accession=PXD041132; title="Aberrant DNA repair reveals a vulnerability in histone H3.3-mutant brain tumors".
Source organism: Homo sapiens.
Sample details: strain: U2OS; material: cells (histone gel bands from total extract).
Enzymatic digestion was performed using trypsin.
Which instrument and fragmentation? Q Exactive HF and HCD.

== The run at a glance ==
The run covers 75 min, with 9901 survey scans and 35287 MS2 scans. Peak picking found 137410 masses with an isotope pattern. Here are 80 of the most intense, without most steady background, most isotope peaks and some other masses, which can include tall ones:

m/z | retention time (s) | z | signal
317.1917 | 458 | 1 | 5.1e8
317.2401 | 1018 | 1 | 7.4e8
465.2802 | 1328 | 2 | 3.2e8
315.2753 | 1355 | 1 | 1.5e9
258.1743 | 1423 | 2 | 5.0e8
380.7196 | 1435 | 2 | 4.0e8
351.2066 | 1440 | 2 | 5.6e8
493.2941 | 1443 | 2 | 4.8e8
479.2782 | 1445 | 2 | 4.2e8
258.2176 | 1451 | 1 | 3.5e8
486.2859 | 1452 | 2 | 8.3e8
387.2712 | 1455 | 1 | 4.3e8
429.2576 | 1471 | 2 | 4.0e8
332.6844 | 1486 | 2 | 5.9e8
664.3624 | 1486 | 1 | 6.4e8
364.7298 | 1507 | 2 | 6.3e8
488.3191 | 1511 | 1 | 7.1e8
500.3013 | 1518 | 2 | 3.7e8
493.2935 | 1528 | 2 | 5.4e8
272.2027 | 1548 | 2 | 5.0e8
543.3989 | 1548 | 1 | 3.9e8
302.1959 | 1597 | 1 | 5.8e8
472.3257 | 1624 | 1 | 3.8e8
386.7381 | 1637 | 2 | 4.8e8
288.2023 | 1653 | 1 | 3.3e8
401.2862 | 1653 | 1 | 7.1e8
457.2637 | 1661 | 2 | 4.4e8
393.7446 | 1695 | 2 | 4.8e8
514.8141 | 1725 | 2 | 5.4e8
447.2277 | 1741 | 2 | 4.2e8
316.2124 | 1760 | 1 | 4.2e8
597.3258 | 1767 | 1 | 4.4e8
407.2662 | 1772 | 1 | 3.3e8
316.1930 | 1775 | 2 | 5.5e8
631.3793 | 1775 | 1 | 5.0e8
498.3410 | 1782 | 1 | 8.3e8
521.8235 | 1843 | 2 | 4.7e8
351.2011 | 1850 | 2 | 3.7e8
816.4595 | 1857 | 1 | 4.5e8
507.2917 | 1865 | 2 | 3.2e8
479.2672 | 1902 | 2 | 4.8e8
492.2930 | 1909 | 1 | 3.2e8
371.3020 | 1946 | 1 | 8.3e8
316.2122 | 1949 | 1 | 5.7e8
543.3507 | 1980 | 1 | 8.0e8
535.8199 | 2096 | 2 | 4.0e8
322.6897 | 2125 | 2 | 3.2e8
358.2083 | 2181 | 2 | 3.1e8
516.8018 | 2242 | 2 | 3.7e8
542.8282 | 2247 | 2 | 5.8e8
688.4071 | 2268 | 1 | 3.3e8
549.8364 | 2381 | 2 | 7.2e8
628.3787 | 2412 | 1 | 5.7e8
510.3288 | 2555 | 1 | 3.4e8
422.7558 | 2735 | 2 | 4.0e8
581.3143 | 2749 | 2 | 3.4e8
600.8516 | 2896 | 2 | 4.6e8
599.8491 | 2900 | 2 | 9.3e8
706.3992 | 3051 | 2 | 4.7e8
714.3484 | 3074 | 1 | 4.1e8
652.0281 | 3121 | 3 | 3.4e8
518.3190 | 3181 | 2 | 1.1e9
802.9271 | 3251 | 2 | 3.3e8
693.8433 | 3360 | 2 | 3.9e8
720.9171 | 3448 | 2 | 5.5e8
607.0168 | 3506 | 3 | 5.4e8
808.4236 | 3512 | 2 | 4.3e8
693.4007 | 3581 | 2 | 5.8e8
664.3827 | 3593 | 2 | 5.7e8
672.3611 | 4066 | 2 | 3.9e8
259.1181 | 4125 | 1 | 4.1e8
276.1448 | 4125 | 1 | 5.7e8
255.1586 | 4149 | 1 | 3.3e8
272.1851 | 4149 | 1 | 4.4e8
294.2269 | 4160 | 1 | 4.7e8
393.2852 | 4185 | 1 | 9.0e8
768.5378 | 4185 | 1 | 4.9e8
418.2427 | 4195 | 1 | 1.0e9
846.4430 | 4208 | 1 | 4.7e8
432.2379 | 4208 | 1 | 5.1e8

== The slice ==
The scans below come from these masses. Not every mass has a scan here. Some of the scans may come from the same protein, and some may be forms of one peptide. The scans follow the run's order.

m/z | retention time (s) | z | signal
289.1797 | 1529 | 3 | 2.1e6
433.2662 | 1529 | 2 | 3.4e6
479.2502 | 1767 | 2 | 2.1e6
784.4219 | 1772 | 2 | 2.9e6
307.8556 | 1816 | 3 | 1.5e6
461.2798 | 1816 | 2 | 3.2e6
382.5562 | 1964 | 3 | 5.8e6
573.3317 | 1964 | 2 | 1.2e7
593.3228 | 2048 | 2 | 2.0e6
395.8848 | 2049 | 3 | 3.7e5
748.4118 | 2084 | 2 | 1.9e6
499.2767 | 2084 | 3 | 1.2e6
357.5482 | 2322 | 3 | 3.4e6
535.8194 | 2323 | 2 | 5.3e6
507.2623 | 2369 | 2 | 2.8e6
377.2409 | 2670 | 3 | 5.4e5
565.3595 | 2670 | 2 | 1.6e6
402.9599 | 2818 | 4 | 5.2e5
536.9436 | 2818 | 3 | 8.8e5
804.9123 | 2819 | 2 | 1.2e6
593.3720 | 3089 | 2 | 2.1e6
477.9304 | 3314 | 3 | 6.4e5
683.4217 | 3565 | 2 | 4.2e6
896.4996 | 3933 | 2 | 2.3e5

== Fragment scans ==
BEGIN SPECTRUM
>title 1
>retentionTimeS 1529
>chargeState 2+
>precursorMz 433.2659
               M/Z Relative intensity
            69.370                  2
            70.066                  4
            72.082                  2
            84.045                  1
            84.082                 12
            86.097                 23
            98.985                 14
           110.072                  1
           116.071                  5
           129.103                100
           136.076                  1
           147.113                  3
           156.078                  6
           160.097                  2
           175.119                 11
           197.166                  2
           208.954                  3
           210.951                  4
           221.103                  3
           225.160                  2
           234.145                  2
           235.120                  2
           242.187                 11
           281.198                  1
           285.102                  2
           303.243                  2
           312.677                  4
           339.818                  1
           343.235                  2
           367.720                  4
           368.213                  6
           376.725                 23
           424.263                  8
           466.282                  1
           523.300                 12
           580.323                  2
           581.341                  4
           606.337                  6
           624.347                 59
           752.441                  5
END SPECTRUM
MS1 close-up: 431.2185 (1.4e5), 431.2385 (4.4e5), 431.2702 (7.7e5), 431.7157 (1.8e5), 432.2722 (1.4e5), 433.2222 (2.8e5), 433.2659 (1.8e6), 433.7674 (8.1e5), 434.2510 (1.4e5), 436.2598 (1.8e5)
Fragment assignments: 175.119 y1 +R, 466.282 y3 +YK, 523.300 y4 +G, 624.347 y5 +T, 312.677 y5++, 752.441 y6 +K, 376.725 y6++, 242.187 b2 +IK, 343.235 b3 +T, 606.337 y5-H2O, 367.720 y6-H2O++, 368.213 y6-NH3++, 225.160 b2-NH3, 424.263 p-H2O++, 84.082 Imm-K-NH3, 86.097 Imm-L/I, 136.076 Imm-Y
Suggested sequence: IKTGYKR
ID confidence: 0.95
Source protein: Non-selective voltage-gated ion channel VDAC1 (VDAC1, P21796)

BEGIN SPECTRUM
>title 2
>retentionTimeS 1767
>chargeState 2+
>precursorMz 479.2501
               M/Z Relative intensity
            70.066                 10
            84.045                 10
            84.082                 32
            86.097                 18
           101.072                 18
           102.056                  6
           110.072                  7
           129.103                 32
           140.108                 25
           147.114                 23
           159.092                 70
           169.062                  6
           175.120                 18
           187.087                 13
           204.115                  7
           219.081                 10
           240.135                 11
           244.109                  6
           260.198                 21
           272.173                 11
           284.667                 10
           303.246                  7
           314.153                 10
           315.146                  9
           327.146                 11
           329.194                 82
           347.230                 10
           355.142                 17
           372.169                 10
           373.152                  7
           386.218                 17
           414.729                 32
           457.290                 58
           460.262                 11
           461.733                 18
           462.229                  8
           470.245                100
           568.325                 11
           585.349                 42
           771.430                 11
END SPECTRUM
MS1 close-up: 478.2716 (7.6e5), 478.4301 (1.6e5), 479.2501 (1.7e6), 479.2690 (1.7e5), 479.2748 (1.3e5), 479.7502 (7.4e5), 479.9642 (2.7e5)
Fragment assignments: 175.120 y1 +R, 272.173 y2 +P, 329.194 y3 +G, 457.290 y4 +K, 585.349 y5 +Q, 771.430 y6 +W, 386.218 y6++, 414.729 y7++ +G, 373.152 b3 +EGW, 568.325 y5-NH3, 284.667 y5-NH3++, 169.062 b2-H2O, 355.142 b3-H2O, 102.056 a1, 470.245 p-H2O++, 244.109 int. GW, 315.146 int. WQ, 372.169 int. GWQ, 70.066 Imm-P, 84.045 Imm-E-H2O, 84.082 Imm-K-NH3, 101.072 Imm-Q, 159.092 Imm-W
Suggested sequence: EGWQKGPR
ID confidence: 0.99
Source protein: DAZ-associated protein 1 (DAZAP1, Q96EP5)

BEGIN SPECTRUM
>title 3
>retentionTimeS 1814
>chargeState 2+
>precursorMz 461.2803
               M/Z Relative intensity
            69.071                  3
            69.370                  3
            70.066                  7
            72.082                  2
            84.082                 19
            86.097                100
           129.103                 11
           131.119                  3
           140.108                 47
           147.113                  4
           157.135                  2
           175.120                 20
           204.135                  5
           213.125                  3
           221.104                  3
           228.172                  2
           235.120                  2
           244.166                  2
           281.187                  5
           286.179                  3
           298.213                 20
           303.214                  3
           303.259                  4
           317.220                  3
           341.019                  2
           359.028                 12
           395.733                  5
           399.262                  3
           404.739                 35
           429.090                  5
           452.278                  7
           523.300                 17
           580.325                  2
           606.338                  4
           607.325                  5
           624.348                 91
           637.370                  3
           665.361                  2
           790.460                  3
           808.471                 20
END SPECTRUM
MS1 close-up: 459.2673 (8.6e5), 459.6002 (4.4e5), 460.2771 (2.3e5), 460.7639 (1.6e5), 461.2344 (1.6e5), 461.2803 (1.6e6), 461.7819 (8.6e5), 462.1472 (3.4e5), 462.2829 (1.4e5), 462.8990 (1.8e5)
Relative to scan 1, the neutral mass is about 56.03 Da heavier. Recurring here: scan 1's y1, y4 and y5. Shifted by that mass, divided by the ion's charge: that scan's b2 to 298.213, b3 to 399.262, y6 to 808.471, y6++ to 404.739.
Fragment assignments: 175.120 y1 +R, 303.214 y2 +K, 523.300 y4 +GY, 624.348 y5 +T, 808.471 y6 +K[Propionyl], 404.739 y6++, 298.213 b2 +IK[Propionyl], 399.262 b3 +T, 606.338 y5-H2O, 607.325 y5-NH3, 790.460 y6-H2O, 395.733 y6-H2O++, 281.187 b2-NH3, 452.278 p-H2O++, 286.179 int. K[Propionyl]T, 84.082 Imm-K-NH3, 86.097 Imm-L/I
Suggested sequence: IK[Propionyl]TGYKR
ID confidence: 0.90
Source protein: Non-selective voltage-gated ion channel VDAC1 (VDAC1, P21796)

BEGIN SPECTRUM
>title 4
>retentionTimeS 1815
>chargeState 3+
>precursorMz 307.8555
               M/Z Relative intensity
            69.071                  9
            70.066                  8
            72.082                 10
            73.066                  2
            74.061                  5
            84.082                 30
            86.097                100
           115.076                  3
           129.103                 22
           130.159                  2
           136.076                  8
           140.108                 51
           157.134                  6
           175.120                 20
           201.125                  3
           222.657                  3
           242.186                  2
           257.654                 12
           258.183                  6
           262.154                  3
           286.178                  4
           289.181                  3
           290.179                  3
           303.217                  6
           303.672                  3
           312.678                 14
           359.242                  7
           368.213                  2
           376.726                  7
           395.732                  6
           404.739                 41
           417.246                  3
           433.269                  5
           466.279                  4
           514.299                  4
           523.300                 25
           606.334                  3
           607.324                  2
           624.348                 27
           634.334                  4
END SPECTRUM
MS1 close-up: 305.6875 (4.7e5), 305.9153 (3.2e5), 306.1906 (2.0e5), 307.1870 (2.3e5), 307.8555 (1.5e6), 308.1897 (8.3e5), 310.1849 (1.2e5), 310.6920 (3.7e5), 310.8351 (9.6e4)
The same neutral mass as scan 3, in a different charge state and at about the same time. Shared peaks include scan 3's y1, y2, y4, y5 and y6++.
Fragment assignments: 175.120 y1 +R, 303.217 y2 +K, 466.279 y3 +Y, 523.300 y4 +G, 262.154 y4++, 624.348 y5 +T, 312.678 y5++, 404.739 y6++ +K[Propionyl], 606.334 y5-H2O, 607.324 y5-NH3, 303.672 y5-H2O++, 395.732 y6-H2O++, 258.183 int. K[Propionyl]T-CO, 286.178 int. K[Propionyl]T, 74.061 Imm-T, 84.082 Imm-K-NH3, 86.097 Imm-L/I, 136.076 Imm-Y
Suggested sequence: IK[Propionyl]TGYKR
ID confidence: 0.90
Source protein: Non-selective voltage-gated ion channel VDAC1 (VDAC1, P21796)

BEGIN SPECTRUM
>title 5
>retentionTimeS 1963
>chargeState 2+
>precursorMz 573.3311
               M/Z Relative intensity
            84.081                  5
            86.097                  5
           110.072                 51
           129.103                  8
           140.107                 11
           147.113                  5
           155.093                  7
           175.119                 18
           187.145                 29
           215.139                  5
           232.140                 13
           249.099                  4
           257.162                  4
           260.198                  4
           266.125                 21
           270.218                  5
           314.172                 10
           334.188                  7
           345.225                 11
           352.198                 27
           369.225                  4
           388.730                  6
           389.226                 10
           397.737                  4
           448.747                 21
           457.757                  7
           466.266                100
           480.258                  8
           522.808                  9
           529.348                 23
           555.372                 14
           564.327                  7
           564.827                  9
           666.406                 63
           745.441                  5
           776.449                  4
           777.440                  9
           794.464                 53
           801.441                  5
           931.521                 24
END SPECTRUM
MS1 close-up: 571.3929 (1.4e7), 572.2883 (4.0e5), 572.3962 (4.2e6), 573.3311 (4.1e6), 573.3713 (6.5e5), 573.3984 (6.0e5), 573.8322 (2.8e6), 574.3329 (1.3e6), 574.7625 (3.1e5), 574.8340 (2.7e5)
Fragment assignments: 175.119 y1 +R, 232.140 y2 +G, 345.225 y3 +L, 529.348 y4 +K[Propionyl], 666.406 y5 +H, 794.464 y6 +Q, 397.737 y6++, 931.521 y7 +H, 466.266 y7++, 522.808 y8++ +L, 215.139 b2 +TL, 352.198 b3 +H, 480.258 b4 +Q, 801.441 b6 +HK[Propionyl], 777.440 y6-NH3, 389.226 y6-NH3++, 334.188 b3-H2O, 187.145 a2, 564.327 p-H2O++, 266.125 int. HQ, 86.097 Imm-L/I, 110.072 Imm-H, 564.827 p-H2O++ M+1
Suggested sequence: TLHQHK[Propionyl]LGR
ID confidence: 0.90
Source protein: DNA damage-binding protein 2 (DDB2, Q92466)

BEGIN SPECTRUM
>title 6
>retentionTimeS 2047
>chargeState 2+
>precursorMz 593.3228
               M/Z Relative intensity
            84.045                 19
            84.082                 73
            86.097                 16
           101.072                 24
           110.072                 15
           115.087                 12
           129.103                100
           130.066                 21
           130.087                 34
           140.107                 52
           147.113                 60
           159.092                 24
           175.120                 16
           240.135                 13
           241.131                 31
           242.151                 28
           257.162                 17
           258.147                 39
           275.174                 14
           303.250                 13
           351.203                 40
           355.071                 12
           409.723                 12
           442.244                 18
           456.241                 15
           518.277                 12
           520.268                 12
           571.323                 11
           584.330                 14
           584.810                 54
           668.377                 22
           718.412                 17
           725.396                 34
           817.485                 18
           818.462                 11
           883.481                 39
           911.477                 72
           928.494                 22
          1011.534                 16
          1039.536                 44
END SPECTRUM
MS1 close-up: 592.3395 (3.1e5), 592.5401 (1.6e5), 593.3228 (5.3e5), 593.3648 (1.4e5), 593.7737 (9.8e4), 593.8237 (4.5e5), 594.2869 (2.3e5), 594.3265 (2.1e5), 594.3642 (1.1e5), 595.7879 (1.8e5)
Fragment assignments: 147.113 y1 +K, 275.174 y2 +Q, 518.277 y4 +GW, 928.494 y7 +PK[Propionyl]E, 668.377 b5, 725.396 b6 +G, 911.477 b7 +W, 456.241 b7++, 1039.536 b8 +Q, 520.268 b8++, 129.103 y1-H2O, 130.087 y1-NH3, 257.162 y2-H2O, 258.147 y2-NH3, 241.131 b2-NH3, 883.481 a7, 1011.534 a8, 584.810 p-NH3++, 84.045 Imm-E-H2O, 84.082 Imm-K-NH3, 101.072 Imm-Q, 159.092 Imm-W
Suggested sequence: TRPK[Propionyl]EGWQK
ID confidence: 0.90
Source protein: DAZ-associated protein 1 (DAZAP1, Q96EP5)

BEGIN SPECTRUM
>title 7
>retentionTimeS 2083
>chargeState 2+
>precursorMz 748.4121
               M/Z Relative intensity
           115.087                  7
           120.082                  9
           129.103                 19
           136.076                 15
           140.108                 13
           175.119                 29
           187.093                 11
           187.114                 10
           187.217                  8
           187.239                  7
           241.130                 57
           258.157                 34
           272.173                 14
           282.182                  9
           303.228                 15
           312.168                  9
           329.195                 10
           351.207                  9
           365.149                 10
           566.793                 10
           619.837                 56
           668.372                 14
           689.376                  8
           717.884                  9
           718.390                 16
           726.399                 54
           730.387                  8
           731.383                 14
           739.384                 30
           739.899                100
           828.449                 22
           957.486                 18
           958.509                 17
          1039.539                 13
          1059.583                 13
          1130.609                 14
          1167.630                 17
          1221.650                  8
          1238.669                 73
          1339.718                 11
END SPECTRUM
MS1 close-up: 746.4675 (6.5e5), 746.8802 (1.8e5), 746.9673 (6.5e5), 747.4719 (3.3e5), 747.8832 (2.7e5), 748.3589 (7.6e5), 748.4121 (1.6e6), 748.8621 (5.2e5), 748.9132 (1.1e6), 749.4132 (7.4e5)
Compared with scan 6, the neutral mass is about 310.18 Da heavier. Shared peaks include that scan's b5 and b8. Shifted by that mass: scan 6's y4 to 828.449 (y7 here), y7 to 1238.669 (y10 here).
Fragment assignments: 175.119 y1 +R, 272.173 y2 +P, 329.195 y3 +G, 828.449 y7, 957.486 y8 +E, 1238.669 y10 +PK[Propionyl], 619.837 y10++, 258.157 b2 +TR, 668.372 b5 +PK[Propionyl]E, 1039.539 b8 +GWQ, 1167.630 b9 +K, 312.168 y3-NH3, 1221.650 y10-NH3, 689.376 y11-NH3++, 241.130 b2-NH3, 739.899 p-NH3++, 282.182 int. PK[Propionyl]
Suggested sequence: TRPK[Propionyl]EGWQKGPR
ID confidence: 0.85
Source protein: DAZ-associated protein 1 (DAZAP1, Q96EP5)

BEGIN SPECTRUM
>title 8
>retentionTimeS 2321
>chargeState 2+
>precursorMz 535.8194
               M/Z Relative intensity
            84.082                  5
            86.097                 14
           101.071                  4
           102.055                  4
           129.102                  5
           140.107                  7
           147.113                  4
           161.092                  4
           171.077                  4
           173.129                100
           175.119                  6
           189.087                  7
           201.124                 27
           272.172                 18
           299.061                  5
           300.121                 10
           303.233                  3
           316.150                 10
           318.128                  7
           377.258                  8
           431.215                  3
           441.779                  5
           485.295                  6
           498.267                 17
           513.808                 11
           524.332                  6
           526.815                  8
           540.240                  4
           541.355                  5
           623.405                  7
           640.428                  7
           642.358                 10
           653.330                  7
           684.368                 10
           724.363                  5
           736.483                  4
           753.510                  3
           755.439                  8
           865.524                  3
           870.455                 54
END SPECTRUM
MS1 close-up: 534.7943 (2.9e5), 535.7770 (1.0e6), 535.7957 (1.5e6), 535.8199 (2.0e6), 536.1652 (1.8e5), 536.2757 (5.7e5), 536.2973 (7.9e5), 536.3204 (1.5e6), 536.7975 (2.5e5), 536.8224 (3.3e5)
Fragment assignments: 175.119 y1 +R, 272.172 y2 +P, 541.355 y4 +LR, 640.428 y5 +V, 753.510 y6 +I, 377.258 y6++, 441.779 y7++ +E, 485.295 y8++ +S, 189.087 b2 +TS, 318.128 b3 +E, 431.215 b4 +I, 524.332 y4-NH3, 623.405 y5-NH3, 736.483 y6-NH3, 865.524 y7-NH3, 171.077 b2-H2O, 300.121 b3-H2O, 161.092 a2, 526.815 p-H2O++, 86.097 Imm-L/I, 102.055 Imm-E
Suggested sequence: TSEIVLRPR
ID confidence: 0.99
Source protein: DNA damage-binding protein 2 (DDB2, Q92466)

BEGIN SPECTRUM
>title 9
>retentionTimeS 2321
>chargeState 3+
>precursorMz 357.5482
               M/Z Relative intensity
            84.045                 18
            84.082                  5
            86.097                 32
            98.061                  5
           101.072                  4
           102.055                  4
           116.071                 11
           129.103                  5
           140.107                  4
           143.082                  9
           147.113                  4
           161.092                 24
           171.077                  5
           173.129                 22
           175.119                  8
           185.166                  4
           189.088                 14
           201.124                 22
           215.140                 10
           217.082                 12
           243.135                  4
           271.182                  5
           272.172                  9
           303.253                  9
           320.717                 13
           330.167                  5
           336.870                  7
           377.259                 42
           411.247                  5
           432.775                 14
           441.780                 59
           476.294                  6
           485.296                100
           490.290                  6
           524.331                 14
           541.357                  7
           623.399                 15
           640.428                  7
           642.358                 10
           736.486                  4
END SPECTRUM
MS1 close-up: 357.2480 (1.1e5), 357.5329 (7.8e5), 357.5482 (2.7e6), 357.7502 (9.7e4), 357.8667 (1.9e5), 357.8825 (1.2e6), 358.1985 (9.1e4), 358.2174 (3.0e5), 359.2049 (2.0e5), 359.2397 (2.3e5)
Same neutral mass as scan 8, in a different charge state and at about the same time. The peaks in common include that scan's b2, y1, y2, y4, y5, y6++, y7++ and y8++.
Fragment assignments: 175.119 y1 +R, 272.172 y2 +P, 541.357 y4 +LR, 271.182 y4++, 640.428 y5 +V, 320.717 y5++, 377.259 y6++ +I, 441.780 y7++ +E, 485.296 y8++ +S, 189.088 b2 +TS, 411.247 y3-NH3, 524.331 y4-NH3, 623.399 y5-NH3, 736.486 y6-NH3, 432.775 y7-H2O++, 476.294 y8-H2O++, 171.077 b2-H2O, 161.092 a2, 215.140 int. EI-CO, 217.082 int. SE, 243.135 int. EI, 330.167 int. SEI, 84.045 Imm-E-H2O, 86.097 Imm-L/I, 102.055 Imm-E
Suggested sequence: TSEIVLRPR
ID confidence: 0.99
Source protein: DNA damage-binding protein 2 (DDB2, Q92466)

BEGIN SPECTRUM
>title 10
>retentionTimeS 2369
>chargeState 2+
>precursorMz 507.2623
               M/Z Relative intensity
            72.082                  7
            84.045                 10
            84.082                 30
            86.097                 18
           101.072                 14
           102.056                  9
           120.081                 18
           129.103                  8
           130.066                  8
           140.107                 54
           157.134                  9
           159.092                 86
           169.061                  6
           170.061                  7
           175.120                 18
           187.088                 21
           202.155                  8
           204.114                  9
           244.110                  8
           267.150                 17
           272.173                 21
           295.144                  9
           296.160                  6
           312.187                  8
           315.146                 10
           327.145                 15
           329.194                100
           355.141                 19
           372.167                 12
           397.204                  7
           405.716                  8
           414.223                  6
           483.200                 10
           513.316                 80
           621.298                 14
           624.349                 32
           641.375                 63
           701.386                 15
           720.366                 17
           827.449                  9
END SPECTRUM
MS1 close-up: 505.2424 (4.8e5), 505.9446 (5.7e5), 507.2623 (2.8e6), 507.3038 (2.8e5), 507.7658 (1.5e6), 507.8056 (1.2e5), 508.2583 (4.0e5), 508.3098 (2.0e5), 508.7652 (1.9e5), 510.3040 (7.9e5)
Against scan 2, this peptide measures about 56.02 Da heavier. The peaks in common include that scan's y1, y2 and y3. Moved by the same mass: scan 2's y4 to 513.316, y5 to 641.375, y6 to 827.449.
Fragment assignments: 175.120 y1 +R, 272.173 y2 +P, 329.194 y3 +G, 513.316 y4 +K[Propionyl], 641.375 y5 +Q, 827.449 y6 +W, 624.349 y5-NH3, 405.716 y6-NH3++, 169.061 b2-H2O, 355.141 b3-H2O, 483.200 b4-H2O, 102.056 a1, 244.110 int. GW, 315.146 int. WQ, 372.167 int. GWQ, 84.045 Imm-E-H2O, 101.072 Imm-Q, 159.092 Imm-W
Suggested sequence: EGWQK[Propionyl]GPR
ID confidence: 0.90
Source protein: DAZ-associated protein 1 (DAZAP1, Q96EP5)

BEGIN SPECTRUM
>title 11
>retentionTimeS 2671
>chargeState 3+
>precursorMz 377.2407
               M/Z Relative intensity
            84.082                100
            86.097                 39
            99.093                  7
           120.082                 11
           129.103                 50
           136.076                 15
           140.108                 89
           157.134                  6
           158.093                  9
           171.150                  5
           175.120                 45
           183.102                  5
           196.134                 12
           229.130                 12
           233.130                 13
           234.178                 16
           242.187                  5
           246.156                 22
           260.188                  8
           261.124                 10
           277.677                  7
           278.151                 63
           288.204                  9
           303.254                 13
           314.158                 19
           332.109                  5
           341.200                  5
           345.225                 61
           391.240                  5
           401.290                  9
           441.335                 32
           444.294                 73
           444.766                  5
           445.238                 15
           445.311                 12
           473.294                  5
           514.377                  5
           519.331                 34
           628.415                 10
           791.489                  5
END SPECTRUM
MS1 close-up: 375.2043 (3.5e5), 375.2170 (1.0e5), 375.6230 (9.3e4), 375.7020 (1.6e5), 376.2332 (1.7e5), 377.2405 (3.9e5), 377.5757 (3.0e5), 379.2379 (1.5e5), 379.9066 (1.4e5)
Fragment assignments: 175.120 y1 +R, 246.156 y2 +A, 345.225 y3 +V, 444.294 y4 +V, 628.415 y5 +K[Propionyl], 444.766 y7++ +PY, 242.187 b2 +KI, 158.093 y1-NH3, 229.130 y2-NH3, 84.082 Imm-K-NH3, 86.097 Imm-L/I, 136.076 Imm-Y
Suggested sequence: KIPYK[Propionyl]VVAR
ID confidence: 0.90
Source protein: UDP-glucose 4-epimerase (GALE, Q14376)

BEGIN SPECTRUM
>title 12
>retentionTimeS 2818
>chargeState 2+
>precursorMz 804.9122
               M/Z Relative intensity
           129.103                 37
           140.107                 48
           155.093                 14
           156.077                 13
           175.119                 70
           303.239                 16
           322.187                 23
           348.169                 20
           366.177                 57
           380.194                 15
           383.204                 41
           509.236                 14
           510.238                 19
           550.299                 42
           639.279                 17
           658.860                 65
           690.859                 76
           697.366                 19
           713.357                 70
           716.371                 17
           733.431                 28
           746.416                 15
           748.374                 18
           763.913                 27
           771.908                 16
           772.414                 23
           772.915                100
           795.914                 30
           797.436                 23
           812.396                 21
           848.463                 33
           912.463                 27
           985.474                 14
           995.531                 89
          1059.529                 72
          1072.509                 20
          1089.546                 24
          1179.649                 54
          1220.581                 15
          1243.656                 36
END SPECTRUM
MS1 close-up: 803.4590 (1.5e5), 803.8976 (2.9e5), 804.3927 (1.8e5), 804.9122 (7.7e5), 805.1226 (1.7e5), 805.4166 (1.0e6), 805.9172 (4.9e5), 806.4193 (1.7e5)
Fragment assignments: 175.119 y1 +R, 797.436 y6, 912.463 y7 +D, 1059.529 y8 +F, 1243.656 y9 +K[Propionyl], 690.859 y10++ +H, 748.374 y11++ +D, 366.177 b3 +LDH, 550.299 b4 +K[Propionyl], 697.366 b5 +F, 812.396 b6 +D, 1072.509 b8 +LM[Oxidation], 848.463 y7-CH4SO, 995.531 y8-CH4SO, 1179.649 y9-CH4SO, 658.860 y10-CH4SO++, 716.371 y11-CH4SO++, 348.169 b3-H2O, 772.915 p-CH4SO++, 795.914 p-H2O++, 510.238 int. M[Oxidation]YAK
Suggested sequence: LDHK[Propionyl]FDLM[Oxidation]YAKR
ID confidence: 0.90
Source protein: Tubulin alpha-1A chain (TUBA1A, Q71U36) (or a close relative)

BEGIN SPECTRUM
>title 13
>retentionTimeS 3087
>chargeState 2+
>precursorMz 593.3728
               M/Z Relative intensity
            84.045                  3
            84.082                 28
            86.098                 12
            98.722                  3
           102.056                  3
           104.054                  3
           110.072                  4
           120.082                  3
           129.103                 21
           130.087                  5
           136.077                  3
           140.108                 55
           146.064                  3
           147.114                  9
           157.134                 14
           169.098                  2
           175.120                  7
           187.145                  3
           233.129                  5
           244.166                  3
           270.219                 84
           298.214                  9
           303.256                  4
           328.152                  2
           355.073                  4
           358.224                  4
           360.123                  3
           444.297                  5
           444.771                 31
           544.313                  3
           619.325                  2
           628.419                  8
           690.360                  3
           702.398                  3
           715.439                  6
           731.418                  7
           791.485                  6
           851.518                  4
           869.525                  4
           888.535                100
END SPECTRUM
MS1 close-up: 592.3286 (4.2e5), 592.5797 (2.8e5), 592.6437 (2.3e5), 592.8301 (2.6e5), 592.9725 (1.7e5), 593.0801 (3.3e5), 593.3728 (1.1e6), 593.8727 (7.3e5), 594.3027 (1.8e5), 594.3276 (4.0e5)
Compared with scan 11, the neutral mass is about 56.03 Da heavier. Shared peaks include scan 11's y1, y4, y5 and y7++. Shifted by that mass: that scan's b2 to 298.214.
Fragment assignments: 175.120 y1 +R, 444.297 y4 +VVA, 628.419 y5 +K[Propionyl], 791.485 y6 +Y, 888.535 y7 +P, 444.771 y7++, 298.214 b2 +K[Propionyl]I, 157.134 a1, 270.219 a2, 544.313 int. PYK[Propionyl]V, 86.098 Imm-L/I, 136.077 Imm-Y
Suggested sequence: K[Propionyl]IPYK[Propionyl]VVAR
ID confidence: 0.85
Source protein: UDP-glucose 4-epimerase (GALE, Q14376)

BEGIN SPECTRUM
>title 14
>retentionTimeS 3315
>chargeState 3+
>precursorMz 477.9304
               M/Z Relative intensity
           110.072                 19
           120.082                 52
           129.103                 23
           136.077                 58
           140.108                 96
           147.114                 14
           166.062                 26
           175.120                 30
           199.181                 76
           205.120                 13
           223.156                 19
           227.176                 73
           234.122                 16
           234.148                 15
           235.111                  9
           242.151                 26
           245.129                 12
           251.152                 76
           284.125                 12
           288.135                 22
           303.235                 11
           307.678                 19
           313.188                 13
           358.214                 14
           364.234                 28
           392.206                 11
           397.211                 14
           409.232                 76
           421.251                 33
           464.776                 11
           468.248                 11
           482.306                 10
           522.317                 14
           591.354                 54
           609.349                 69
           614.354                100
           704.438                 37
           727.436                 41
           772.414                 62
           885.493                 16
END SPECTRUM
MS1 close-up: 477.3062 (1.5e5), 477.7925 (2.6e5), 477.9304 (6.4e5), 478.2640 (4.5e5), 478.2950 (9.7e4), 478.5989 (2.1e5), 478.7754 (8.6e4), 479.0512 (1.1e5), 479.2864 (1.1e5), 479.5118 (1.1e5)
Fragment assignments: 175.120 y1 +R, 409.232 y3 +PH, 205.120 y3++, 522.317 y4 +L, 609.349 y5 +S, 772.414 y6 +Y, 885.493 y7 +L, 242.151 b2 +GK[Propionyl], 313.188 b3 +A, 392.206 y3-NH3, 110.072 Imm-H, 120.082 Imm-F, 136.077 Imm-Y
Suggested sequence: GK[Propionyl]ASFLYSLPHR
ID confidence: 0.90
Source protein: DNA damage-binding protein 2 (DDB2, Q92466)

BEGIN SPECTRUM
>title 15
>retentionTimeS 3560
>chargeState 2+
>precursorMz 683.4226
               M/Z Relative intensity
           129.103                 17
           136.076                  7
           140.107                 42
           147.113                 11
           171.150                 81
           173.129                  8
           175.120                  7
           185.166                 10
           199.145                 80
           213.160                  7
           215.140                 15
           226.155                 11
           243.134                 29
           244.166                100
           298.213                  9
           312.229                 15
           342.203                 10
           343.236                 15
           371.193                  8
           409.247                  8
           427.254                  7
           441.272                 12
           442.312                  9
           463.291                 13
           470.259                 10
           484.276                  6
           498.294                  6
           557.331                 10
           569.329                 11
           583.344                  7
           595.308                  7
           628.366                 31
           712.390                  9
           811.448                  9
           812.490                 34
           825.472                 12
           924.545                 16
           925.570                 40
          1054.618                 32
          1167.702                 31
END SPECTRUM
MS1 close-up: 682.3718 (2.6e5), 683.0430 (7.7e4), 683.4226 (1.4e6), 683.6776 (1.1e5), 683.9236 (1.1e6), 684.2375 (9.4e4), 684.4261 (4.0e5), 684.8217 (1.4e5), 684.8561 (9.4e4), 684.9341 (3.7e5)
Fragment assignments: 147.113 y1 +K, 244.166 y2 +P, 343.236 y3 +V, 557.331 y5 +DV, 628.366 y6 +A, 812.490 y7 +K[Propionyl], 925.570 y8 +L, 463.291 y8++, 1054.618 y9 +E, 1167.702 y10 +L, 199.145 b2 +VV, 312.229 b3 +L, 441.272 b4 +E, 924.545 b8, 129.103 y1-H2O, 226.155 y2-H2O, 171.150 a2, 185.166 int. VL-CO, 213.160 int. VL, 215.140 int. LE-CO, 243.134 int. LE, 298.213 int. LK[Propionyl], 342.203 int. VLE, 371.193 int. K[Propionyl]AD, 409.247 int. ELK[Propionyl]-H2O, 427.254 int. ELK[Propionyl], 470.259 int. K[Propionyl]ADV, 484.276 int. LK[Propionyl]AD, 498.294 int. ELK[Propionyl]A
Suggested sequence: VVLELK[Propionyl]ADVVPK
ID confidence: 0.90
Source protein: Peptidyl-prolyl cis-trans isomerase F, mitochondrial (PPIF, P30405)

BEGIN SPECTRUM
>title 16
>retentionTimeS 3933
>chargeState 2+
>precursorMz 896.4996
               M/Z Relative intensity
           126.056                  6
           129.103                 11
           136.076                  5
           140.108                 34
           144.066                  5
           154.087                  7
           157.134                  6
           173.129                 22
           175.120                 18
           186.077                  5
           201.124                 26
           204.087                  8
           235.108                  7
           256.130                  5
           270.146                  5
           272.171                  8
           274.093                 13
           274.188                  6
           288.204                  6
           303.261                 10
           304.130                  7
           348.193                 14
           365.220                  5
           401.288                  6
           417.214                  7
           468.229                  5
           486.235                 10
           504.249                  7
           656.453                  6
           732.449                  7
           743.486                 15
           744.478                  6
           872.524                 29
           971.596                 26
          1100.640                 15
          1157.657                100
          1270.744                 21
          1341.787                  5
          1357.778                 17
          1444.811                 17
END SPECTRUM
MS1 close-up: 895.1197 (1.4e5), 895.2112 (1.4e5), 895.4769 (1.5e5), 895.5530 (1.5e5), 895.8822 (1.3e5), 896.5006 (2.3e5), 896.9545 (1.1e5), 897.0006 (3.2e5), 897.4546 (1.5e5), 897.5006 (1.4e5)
Fragment assignments: 175.120 y1 +R, 288.204 y2 +I, 401.288 y3 +L, 656.453 y5 +AK[Propionyl], 743.486 y6 +S, 872.524 y7 +E, 971.596 y8 +V, 1100.640 y9 +E, 1157.657 y10 +G, 1270.744 y11 +I, 1357.778 y12 +S, 1444.811 y13 +S, 201.124 b2 +SL, 348.193 b3 +F, 417.214 b4-H2O, 504.249 b5-H2O, 173.129 a2, 235.108 int. FS
Suggested sequence: SLFSSIGEVESAK[Propionyl]LIR
ID confidence: 0.90
Source protein: ELAV-like protein 1 (ELAVL1, Q15717)

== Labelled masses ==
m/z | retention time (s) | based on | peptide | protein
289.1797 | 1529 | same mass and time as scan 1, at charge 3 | IKTGYKR | VDAC1
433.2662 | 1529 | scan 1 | IKTGYKR | VDAC1
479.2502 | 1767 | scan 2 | EGWQKGPR | DAZAP1
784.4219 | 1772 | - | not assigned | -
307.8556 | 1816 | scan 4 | IK[Propionyl]TGYKR | VDAC1
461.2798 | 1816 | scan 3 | IK[Propionyl]TGYKR | VDAC1
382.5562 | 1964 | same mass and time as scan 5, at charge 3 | TLHQHK[Propionyl]LGR | DDB2
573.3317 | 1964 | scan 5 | TLHQHK[Propionyl]LGR | DDB2
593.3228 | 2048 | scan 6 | TRPK[Propionyl]EGWQK | DAZAP1
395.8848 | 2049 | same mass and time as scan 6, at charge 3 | TRPK[Propionyl]EGWQK | DAZAP1
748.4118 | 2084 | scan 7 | TRPK[Propionyl]EGWQKGPR | DAZAP1
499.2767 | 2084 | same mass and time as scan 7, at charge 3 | TRPK[Propionyl]EGWQKGPR | DAZAP1
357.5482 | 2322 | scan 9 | TSEIVLRPR | DDB2
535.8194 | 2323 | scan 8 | TSEIVLRPR | DDB2
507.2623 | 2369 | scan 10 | EGWQK[Propionyl]GPR | DAZAP1
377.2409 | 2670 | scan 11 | KIPYK[Propionyl]VVAR | GALE
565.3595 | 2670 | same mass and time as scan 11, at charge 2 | KIPYK[Propionyl]VVAR | GALE
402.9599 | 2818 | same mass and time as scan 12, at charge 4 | LDHK[Propionyl]FDLM[Oxidation]YAKR | TUBA1A (or a close relative)
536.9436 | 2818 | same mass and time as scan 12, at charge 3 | LDHK[Propionyl]FDLM[Oxidation]YAKR | TUBA1A (or a close relative)
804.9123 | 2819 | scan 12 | LDHK[Propionyl]FDLM[Oxidation]YAKR | TUBA1A (or a close relative)
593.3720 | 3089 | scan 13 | K[Propionyl]IPYK[Propionyl]VVAR | GALE
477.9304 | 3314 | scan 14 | GK[Propionyl]ASFLYSLPHR | DDB2
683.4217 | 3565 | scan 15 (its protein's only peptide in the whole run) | VVLELK[Propionyl]ADVVPK | PPIF (rests on one peptide)
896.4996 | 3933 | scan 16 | SLFSSIGEVESAK[Propionyl]LIR | ELAVL1

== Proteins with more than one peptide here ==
- Scans 2, 6, 7 and 10: 3 peptides of DAZ-associated protein 1 (DAZAP1, Q96EP5). These scans cover residues 95-106 of its 407 residues.
- Scans 5, 8, 9 and 14: 3 peptides of DNA damage-binding protein 2 (DDB2, Q92466). These scans cover residues 12-20, 72-80 and 277-288 of its 427 residues.